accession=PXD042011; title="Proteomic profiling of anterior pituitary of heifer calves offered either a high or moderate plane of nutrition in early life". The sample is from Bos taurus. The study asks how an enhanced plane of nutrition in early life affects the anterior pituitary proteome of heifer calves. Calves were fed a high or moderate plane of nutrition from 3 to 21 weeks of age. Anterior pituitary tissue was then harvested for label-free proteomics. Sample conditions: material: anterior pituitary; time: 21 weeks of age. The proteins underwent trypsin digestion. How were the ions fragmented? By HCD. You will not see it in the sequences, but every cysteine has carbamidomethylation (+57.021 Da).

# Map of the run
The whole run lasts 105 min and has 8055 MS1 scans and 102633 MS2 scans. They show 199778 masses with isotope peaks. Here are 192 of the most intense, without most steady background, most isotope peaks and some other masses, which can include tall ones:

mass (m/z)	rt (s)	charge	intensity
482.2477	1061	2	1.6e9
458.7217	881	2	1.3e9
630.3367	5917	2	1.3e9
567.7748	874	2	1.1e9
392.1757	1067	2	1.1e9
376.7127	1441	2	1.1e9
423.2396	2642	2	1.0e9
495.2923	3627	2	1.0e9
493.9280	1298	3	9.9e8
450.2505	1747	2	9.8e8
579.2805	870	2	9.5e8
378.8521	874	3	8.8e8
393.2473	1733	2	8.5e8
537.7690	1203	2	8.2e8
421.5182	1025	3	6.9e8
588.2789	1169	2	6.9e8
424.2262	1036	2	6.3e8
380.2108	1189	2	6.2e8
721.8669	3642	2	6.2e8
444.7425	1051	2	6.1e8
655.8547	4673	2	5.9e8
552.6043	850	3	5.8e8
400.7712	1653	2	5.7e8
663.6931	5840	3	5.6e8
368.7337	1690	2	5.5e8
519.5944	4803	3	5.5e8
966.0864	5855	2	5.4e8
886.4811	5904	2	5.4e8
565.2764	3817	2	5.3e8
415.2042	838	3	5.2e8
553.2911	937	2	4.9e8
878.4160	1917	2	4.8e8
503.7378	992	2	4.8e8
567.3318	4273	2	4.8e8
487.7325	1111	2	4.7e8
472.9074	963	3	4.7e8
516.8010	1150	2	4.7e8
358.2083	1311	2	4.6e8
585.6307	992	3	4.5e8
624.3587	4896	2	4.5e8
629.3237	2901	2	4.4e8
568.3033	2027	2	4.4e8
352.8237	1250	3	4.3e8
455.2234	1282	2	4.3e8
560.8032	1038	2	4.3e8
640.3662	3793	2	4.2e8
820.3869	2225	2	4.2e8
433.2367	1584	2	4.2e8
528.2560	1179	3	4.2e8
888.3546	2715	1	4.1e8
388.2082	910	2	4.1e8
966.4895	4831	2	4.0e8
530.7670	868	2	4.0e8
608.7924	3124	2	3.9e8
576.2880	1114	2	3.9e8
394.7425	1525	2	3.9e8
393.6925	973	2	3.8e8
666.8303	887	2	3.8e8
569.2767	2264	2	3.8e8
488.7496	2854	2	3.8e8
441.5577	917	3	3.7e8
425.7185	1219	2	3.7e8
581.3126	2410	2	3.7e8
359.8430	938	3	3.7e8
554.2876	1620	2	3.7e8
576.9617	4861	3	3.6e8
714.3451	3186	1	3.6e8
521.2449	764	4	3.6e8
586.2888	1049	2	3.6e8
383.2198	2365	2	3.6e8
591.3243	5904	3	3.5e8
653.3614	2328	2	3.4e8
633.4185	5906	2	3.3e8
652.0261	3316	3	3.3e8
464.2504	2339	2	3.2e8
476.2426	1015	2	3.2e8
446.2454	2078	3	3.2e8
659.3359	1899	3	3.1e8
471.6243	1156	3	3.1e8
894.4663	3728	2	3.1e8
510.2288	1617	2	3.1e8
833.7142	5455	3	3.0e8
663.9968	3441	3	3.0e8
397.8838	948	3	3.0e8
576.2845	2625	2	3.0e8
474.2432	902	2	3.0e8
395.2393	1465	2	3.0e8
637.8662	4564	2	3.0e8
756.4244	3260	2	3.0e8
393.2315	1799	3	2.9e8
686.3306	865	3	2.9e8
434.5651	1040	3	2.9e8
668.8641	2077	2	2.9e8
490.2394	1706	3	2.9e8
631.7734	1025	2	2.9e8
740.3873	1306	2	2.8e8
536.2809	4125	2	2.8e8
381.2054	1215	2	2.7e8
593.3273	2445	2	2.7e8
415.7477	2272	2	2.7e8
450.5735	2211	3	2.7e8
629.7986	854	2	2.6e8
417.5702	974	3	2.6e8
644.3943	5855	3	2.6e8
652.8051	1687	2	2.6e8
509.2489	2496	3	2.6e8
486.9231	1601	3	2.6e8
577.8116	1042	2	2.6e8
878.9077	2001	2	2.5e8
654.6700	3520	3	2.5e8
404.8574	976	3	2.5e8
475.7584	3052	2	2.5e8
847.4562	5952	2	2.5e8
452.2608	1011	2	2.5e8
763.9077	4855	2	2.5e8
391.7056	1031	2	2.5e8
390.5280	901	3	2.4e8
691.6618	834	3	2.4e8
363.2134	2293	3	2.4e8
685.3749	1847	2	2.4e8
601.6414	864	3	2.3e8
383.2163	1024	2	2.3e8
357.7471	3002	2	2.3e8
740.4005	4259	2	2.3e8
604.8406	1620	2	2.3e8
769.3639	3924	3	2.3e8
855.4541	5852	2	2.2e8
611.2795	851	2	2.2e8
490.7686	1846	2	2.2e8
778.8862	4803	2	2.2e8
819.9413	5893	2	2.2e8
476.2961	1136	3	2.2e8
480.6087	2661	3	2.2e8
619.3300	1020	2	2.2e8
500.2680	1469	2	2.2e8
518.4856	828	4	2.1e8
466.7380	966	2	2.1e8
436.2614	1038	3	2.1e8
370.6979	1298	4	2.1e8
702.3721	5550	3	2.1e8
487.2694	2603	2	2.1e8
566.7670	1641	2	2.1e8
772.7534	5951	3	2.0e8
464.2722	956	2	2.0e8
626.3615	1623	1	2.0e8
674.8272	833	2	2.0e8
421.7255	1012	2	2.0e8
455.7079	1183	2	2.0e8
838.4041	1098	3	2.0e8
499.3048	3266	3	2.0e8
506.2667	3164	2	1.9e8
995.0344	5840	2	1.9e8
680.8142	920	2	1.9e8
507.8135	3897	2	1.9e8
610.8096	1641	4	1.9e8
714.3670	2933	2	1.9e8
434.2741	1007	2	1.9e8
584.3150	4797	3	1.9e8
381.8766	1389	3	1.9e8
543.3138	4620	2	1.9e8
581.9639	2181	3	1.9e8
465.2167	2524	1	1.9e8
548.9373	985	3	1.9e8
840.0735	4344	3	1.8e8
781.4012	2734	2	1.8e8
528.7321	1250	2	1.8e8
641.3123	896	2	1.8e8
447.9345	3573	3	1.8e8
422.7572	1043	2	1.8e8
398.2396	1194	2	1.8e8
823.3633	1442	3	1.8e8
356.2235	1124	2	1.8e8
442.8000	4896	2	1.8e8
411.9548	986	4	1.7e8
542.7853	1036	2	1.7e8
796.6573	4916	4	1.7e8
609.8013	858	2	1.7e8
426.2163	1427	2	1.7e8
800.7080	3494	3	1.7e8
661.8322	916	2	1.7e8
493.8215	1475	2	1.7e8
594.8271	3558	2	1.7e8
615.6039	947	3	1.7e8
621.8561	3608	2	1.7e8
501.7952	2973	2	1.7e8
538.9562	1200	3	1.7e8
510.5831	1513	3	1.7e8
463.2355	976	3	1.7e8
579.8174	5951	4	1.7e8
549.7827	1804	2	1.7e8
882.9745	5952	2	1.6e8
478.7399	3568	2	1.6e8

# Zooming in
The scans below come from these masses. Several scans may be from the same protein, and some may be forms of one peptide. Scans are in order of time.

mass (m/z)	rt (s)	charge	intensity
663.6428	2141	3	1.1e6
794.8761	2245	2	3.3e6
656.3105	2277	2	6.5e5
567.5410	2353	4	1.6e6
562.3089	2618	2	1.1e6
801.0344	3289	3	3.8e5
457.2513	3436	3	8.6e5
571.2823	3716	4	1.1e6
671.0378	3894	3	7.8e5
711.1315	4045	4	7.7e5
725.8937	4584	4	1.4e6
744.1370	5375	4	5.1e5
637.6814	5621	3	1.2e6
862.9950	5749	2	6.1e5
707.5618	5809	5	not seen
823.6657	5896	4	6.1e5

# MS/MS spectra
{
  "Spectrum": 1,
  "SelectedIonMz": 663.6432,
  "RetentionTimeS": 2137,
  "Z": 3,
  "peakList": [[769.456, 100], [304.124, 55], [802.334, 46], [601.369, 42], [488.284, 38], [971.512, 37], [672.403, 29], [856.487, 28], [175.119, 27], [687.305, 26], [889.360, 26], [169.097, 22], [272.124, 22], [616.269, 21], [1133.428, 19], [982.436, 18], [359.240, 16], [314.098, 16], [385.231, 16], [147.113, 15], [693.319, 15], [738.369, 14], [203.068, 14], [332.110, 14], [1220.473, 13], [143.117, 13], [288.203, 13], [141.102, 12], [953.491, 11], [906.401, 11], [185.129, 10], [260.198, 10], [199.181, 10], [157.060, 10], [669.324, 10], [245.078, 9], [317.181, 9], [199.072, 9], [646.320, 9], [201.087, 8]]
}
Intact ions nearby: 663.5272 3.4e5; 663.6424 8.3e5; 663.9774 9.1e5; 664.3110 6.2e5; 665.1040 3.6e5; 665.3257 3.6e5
Labelled peaks:
175.119	y(1)
288.203	y(2)
359.240	y(3)
488.284	y(4)
601.369	y(5)
672.403	y(6)
769.456	y(7)
385.231	y(7)^2
856.487	y(8)
971.512	y(9)
245.078	b(2)
616.269	b(6)
687.305	b(7)
802.334	b(8)
889.360	b(9)
1133.428	b(11)
1220.473	b(12)
953.491	y(9)-H2O
141.102	internal PA-CO
169.097	internal PA
185.129	internal AI
201.087	internal EA
203.068	internal DS
314.098	internal DSE-H2O
332.110	internal DSE
Rank 1: DERGSAADSEDSPAIEAIR
Confidence: 0.99

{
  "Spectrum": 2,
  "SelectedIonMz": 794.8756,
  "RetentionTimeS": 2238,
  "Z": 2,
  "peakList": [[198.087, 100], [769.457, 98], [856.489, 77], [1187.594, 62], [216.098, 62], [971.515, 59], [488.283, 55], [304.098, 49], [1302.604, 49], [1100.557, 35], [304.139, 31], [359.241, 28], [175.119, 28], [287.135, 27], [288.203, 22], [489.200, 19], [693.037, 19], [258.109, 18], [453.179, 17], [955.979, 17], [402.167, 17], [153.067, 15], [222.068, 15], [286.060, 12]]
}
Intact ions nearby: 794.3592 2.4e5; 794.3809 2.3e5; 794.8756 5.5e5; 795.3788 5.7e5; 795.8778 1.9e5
Compared with scan 1, this peptide measures about 400.17 Da lighter. Recurring here: scan 1's y(1), y(2), y(3), y(4), y(7), y(8) and y(9). Moved by the same mass: scan 1's b(6) to 216.098 (b(3) here), b(7) to 287.135 (b(4) here).
Labelled peaks:
175.119	y(1)
288.203	y(2)
359.241	y(3)
488.283	y(4)
769.457	y(7)
856.489	y(8)
971.515	y(9)
1100.557	y(10)
1187.594	y(11)
216.098	b(3)
287.135	b(4)
198.087	b(3)-H2O
258.109	internal AAD
Rank 1: GSAADSEDSPAIEAIR
Confidence: 0.99

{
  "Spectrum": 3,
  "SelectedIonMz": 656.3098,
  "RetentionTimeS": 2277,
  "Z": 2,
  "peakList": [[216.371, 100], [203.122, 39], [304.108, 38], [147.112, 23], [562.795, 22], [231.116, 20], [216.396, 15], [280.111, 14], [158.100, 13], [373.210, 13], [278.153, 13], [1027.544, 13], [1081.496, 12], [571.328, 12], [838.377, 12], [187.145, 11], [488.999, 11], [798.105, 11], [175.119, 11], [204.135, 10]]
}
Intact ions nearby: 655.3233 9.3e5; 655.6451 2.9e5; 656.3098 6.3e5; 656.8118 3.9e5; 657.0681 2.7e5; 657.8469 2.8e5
Labelled peaks:
147.112	y(1)
278.153	y(2)
838.377	y(7)
1081.496	y(10)
231.116	b(2)
203.122	a(2)
Rank 1: MVATALCGTEMK
Confidence: 0.90

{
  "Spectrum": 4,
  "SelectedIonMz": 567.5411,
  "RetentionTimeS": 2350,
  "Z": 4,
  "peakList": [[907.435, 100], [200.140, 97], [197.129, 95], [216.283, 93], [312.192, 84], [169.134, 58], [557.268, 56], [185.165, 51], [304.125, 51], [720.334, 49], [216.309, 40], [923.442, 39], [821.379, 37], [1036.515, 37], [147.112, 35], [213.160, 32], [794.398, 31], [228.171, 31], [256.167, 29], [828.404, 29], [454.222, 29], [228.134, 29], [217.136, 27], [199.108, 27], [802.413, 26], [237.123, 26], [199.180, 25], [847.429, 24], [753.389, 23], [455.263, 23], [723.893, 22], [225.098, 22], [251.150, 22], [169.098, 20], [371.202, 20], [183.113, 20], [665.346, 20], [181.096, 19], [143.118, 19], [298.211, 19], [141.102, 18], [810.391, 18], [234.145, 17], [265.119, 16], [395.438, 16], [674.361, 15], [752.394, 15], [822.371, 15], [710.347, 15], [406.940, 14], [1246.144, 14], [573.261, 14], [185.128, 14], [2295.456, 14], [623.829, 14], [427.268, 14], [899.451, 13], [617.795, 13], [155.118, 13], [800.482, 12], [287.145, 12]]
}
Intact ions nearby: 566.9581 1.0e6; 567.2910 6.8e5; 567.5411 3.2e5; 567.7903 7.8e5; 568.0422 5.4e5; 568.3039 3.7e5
Labelled peaks:
147.112	y(1)
234.145	y(2)
371.202	y(3)
557.268	y(5)
720.334	y(6)
821.379	y(7)
899.451	b(8)
1036.515	b(9)
674.361	b(12)^2
723.893	b(13)^2
665.346	b(12)-H2O^2
847.429	b(15)-NH3^2
Rank 1: RSLLQDDAHPTLVTYADHSK
Confidence: 0.90

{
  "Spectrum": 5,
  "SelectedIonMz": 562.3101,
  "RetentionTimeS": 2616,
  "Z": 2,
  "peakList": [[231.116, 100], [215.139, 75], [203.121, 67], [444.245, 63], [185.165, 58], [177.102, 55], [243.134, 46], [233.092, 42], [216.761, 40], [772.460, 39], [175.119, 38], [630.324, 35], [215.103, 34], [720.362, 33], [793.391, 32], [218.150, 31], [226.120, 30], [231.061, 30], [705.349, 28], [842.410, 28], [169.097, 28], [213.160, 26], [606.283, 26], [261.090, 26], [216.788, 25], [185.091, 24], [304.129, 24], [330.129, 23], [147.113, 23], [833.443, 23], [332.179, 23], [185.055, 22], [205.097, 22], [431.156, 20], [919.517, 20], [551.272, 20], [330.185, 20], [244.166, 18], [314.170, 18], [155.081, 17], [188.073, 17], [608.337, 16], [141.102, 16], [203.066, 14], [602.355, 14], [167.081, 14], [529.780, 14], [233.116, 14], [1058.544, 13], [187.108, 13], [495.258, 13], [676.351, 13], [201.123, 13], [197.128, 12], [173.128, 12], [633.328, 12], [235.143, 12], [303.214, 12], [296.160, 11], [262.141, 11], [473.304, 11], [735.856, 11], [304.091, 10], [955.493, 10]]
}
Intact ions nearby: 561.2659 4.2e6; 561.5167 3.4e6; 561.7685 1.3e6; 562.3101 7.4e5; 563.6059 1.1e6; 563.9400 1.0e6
Labelled peaks:
147.113	y(1)
244.166	y(2)
473.304	y(4)
602.355	y(5)
772.460	y(7)
919.517	y(8)
205.097	b(2)
177.102	a(2)
Rank 1: GFFGLETKPK
Confidence: 0.90

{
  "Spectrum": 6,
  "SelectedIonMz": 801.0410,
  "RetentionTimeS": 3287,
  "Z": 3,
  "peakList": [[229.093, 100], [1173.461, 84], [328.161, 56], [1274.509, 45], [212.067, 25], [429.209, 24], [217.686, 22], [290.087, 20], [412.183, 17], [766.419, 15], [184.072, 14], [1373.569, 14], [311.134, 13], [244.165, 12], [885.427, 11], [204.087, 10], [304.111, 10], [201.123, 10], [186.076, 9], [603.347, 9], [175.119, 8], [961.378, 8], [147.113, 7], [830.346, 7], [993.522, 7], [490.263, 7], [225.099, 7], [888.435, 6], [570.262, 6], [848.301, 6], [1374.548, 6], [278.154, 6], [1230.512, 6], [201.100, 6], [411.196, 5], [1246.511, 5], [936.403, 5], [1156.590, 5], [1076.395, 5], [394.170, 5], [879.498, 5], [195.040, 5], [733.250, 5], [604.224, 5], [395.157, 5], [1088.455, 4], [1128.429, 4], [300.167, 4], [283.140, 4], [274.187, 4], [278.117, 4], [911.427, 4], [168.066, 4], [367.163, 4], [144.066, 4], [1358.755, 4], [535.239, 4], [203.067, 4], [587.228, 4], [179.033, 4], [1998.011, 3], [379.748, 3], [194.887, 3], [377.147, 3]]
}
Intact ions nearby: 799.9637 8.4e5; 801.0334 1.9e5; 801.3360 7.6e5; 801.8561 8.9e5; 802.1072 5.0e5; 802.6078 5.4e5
Labelled peaks: -
Rank 1: unassigned
Part of the spectrum fits: NNVTPDMMEEMYK, charge 2, m/z 801.34; its peaks: y(1) 147.113, b(2) 229.093, b(3) 328.161, b(4) 429.209, y(4) 570.262, y(6) 830.346, y(7) 961.378, y(9) 1173.461, y(10) 1274.509

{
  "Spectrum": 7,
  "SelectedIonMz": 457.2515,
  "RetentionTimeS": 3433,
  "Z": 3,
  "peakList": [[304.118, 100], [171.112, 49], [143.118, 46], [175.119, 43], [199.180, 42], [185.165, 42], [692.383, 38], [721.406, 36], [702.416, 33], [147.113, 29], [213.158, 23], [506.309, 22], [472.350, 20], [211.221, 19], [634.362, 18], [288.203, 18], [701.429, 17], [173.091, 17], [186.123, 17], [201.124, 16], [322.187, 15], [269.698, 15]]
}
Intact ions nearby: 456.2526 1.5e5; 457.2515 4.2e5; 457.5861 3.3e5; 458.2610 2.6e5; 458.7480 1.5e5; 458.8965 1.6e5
Labelled peaks:
175.119	y(1)
288.203	y(2)
634.362	y(5)
171.112	b(2)
143.118	a(2)
Rank 1: VALPMHSFAQLR
Confidence: 0.90

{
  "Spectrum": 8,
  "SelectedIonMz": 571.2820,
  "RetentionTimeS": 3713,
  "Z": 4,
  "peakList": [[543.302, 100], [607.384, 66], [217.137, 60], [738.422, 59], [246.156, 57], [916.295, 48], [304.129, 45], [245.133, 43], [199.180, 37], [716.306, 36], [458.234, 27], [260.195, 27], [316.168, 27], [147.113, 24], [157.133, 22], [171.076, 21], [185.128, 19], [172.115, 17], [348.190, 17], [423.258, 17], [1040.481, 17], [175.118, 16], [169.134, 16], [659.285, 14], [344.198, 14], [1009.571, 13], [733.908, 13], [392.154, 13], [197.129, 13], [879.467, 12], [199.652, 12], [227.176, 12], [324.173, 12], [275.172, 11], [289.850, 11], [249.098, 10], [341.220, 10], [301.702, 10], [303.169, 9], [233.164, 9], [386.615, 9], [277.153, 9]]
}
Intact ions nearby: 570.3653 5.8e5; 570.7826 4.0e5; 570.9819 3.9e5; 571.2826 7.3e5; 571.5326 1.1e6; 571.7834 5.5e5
Labelled peaks:
147.113	y(1)
260.195	y(2)
423.258	y(3)
607.384	y(5)
738.422	y(6)
659.285	b(10)^2
716.306	b(11)^2
316.168	internal IMA
348.190	internal ALY
392.154	internal YNN
Rank 1: ELRTECNHYNNIMALYLK
Confidence: 0.90

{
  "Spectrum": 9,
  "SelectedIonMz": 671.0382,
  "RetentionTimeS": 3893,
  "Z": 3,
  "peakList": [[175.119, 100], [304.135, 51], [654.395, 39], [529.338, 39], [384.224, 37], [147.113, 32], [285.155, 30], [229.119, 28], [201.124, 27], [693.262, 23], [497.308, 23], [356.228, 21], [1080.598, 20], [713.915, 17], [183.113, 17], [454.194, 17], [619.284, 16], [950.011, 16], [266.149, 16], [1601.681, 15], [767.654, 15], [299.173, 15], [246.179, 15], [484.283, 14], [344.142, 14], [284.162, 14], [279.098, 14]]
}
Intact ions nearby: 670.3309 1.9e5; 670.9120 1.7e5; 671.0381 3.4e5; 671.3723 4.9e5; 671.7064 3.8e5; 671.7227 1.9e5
Labelled peaks:
147.113	y(1)
246.179	y(2)
529.338	y(5)
713.915	y(13)^2
229.119	b(2)
344.142	b(3)
454.194	b(4)-H2O
201.124	a(2)
266.149	internal VPS-H2O
284.162	internal VPS
Rank 1: LDDQIFLNRNPGVPSVVK
Confidence: 0.90

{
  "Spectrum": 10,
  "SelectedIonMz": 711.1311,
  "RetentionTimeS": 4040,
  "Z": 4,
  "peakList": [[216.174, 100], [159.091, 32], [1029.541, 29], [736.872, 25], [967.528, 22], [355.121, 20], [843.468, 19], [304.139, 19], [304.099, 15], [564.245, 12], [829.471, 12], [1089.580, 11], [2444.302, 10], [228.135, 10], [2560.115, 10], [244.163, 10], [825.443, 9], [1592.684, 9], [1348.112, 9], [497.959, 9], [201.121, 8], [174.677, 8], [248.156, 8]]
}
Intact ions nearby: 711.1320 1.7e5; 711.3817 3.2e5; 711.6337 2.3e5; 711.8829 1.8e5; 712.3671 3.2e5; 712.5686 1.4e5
Labelled peaks:
244.163	y(2)
736.872	y(15)^2
843.468	b(7)
1029.541	b(8)
228.135	internal GAV
159.091	imm. W
Rank 1: LIRPEYAWIVQPASGAVYDRPGASPK
Confidence: 0.60

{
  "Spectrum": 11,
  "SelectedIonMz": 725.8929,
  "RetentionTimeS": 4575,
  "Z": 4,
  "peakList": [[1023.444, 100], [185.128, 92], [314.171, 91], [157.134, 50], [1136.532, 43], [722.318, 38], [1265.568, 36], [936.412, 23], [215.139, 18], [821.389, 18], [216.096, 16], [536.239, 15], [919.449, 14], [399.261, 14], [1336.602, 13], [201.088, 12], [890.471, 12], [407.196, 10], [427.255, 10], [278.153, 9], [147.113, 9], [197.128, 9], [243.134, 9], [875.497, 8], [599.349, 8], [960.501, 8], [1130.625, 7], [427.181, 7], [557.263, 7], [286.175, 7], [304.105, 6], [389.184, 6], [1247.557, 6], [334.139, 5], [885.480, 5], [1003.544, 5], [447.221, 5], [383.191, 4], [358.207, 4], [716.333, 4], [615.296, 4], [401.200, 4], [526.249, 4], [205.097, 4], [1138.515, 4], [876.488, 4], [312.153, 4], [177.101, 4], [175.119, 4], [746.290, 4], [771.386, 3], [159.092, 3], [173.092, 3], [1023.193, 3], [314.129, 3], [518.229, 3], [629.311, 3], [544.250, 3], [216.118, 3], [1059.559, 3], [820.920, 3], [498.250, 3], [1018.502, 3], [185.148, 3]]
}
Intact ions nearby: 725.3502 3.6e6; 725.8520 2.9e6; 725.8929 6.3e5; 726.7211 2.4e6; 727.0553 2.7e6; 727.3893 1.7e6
Labelled peaks: -
Rank 1: unknown

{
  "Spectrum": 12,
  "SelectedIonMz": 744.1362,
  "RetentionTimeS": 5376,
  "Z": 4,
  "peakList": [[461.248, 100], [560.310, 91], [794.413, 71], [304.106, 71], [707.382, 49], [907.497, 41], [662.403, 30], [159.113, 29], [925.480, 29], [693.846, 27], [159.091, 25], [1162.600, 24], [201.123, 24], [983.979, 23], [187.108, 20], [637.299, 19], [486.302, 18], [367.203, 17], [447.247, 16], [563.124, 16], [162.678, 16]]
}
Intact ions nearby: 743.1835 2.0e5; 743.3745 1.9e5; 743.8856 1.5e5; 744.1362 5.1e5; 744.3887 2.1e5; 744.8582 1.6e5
Labelled peaks:
461.248	y(4)
560.310	y(5)
707.382	y(6)
794.413	y(7)
907.497	y(8)
925.480	b(8)
983.979	b(17)^2
201.123	internal LS
159.091	imm. W
Rank 1: GLWPLRSDPNRETDDTLVLSFVGQTR at M+1
Confidence: 0.90

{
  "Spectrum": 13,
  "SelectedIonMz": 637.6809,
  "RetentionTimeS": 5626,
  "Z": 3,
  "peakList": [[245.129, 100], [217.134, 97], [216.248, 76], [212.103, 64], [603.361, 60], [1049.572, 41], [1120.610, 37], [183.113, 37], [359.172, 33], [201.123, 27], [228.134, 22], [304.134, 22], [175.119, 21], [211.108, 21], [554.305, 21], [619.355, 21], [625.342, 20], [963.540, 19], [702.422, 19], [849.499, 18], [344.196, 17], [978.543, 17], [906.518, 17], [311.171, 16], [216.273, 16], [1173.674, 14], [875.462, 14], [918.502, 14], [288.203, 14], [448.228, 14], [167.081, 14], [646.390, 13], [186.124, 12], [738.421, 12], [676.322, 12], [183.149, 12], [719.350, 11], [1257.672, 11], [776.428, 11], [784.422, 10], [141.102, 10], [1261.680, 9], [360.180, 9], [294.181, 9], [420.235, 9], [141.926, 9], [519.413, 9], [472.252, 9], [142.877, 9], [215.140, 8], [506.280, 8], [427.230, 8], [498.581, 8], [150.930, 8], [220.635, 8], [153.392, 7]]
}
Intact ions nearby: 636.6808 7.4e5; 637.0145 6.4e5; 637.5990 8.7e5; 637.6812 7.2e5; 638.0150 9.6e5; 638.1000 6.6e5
Labelled peaks:
175.119	y(1)
288.203	y(2)
603.361	y(5)
702.422	y(6)
849.499	y(7)
978.543	y(8)
1049.572	y(9)
1120.610	y(10)
1257.672	y(11)
784.422	y(14)^2
245.129	b(2)
344.196	b(3)
217.134	a(2)
311.171	internal VPN
448.228	internal PNVH
Rank 1: PFVPNVHAAEFVPAFLR
Confidence: 0.99

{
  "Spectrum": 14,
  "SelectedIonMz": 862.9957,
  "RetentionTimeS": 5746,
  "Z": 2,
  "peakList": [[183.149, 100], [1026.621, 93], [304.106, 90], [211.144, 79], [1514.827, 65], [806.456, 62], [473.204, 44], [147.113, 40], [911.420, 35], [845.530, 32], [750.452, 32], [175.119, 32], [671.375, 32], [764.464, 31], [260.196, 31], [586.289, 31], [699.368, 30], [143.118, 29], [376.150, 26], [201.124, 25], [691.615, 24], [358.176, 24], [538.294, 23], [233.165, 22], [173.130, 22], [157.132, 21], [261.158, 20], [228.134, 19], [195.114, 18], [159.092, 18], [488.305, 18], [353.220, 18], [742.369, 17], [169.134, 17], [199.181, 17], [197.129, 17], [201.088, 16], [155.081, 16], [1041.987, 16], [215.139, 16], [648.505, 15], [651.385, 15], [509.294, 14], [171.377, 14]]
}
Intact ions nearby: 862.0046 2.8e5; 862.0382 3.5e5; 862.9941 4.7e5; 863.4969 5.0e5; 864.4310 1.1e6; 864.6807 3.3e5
Labelled peaks:
147.113	y(1)
260.196	y(2)
488.305	y(4)
1026.621	y(10)
1514.827	y(14)
806.456	y(15)^2
211.144	b(2)
586.289	b(5)
699.368	b(6)
183.149	a(2)
671.375	a(6)
353.220	internal PGVV
358.176	internal PPY
376.150	internal PYD
473.204	internal PPYD
Rank 1: LPPYDIPGVVSVVELK
Confidence: 0.90

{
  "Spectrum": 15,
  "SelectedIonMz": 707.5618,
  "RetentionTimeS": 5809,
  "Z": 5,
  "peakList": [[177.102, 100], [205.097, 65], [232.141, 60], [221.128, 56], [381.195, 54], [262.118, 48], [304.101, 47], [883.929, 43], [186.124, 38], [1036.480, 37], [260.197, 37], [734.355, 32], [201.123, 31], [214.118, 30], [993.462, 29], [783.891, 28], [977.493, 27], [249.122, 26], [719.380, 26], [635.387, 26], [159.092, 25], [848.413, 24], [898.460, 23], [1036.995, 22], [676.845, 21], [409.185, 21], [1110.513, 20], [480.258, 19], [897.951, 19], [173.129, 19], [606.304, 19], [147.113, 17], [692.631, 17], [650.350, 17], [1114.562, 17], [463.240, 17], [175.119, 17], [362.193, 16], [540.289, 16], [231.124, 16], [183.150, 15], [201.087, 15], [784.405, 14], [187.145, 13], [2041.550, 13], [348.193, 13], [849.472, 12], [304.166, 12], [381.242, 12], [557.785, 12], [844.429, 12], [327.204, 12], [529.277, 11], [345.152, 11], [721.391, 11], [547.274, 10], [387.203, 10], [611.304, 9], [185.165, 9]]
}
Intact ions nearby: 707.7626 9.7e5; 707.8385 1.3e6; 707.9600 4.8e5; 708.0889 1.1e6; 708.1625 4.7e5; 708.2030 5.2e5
Labelled peaks:
147.113	y(1)
260.197	y(2)
650.350	y(6)
721.391	y(7)
977.493	y(10)
1114.562	y(11)
557.785	y(11)^2
606.304	b(5)
719.380	b(6)
529.277	b(14)^3
480.258	y(10)-H2O^2
362.193	b(3)-H2O
159.092	imm. W
Rank 1: NKHPELPLAVYHVSGEFAMLWHGAQAGAFDLK
Confidence: 0.90

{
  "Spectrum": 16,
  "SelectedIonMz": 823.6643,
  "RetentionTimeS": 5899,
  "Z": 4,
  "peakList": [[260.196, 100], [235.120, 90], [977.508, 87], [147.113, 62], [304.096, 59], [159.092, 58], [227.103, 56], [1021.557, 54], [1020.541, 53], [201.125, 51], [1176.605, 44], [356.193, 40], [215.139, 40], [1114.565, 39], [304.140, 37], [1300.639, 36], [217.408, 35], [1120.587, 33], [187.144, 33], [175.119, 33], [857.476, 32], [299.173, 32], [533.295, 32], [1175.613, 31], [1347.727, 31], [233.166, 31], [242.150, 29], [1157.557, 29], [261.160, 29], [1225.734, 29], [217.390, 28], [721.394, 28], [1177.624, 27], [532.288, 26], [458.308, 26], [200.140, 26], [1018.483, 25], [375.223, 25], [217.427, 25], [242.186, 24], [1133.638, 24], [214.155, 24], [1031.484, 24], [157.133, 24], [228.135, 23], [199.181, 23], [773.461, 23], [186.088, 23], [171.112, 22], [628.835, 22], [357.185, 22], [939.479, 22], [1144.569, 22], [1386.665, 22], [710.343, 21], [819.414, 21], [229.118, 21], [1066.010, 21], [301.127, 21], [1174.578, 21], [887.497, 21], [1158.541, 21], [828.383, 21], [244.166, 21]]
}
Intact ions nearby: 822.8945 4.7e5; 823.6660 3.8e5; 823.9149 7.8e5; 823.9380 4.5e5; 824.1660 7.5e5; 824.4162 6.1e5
Against scan 15, the neutral mass is about 242.14 Da lighter. Recurring here: scan 15's y(1), y(2), y(7), y(10) and y(11).
Labelled peaks:
147.113	y(1)
260.196	y(2)
375.223	y(3)
721.394	y(7)
977.508	y(10)
1114.565	y(11)
1300.639	y(12)
1018.483	y(19)^2
235.120	b(2)
857.476	b(8)
1020.541	b(9)
628.835	b(11)^2
242.186	y(2)-H2O
819.414	p-NH3^4
159.092	imm. W
Rank 1: HPELPLAVYHVSGEFAMLWHGAQAGAFDLK
Confidence: 0.90

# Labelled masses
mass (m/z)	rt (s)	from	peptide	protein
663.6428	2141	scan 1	DERGSAADSEDSPAIEAIR	ALAD
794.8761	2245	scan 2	GSAADSEDSPAIEAIR	ALAD
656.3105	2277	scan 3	MVATALCGTEMK	ADH6
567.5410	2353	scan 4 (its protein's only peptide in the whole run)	RSLLQDDAHPTLVTYADHSK	METTL3 (rests on one peptide)
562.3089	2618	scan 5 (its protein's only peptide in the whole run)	GFFGLETKPK	KIAA0513 (E1BGF1) (rests on one peptide)
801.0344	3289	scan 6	no label	-
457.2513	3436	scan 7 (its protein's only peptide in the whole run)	VALPMHSFAQLR	TRAPPC10 (rests on one peptide)
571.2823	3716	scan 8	ELRTECNHYNNIMALYLK	DDB1
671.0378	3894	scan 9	LDDQIFLNRNPGVPSVVK	RPTOR
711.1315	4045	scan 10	LIRPEYAWIVQPASGAVYDRPGASPK (uncertain)	NUP160, if the peptide is right
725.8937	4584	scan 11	no label	-
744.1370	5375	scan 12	GLWPLRSDPNRETDDTLVLSFVGQTR at M+1	DDB1
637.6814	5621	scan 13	PFVPNVHAAEFVPAFLR	a variant or close relative of GSPT1
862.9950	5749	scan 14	LPPYDIPGVVSVVELK	NUP160
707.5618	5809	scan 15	NKHPELPLAVYHVSGEFAMLWHGAQAGAFDLK	ALAD
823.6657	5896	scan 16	HPELPLAVYHVSGEFAMLWHGAQAGAFDLK	ALAD

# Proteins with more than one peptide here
- Scans 1, 2, 15 and 16: 4 peptides of Delta-aminolevulinic acid dehydratase (ALAD, Q58DK5). These scans cover residues 88-106 and 266-297 of its 329 residues.
- Scans 8 and 12: 2 peptides of DNA damage-binding protein 1 (DDB1, A1A4K3). These scans cover residues 409-434 and 898-915 of its 1140 residues.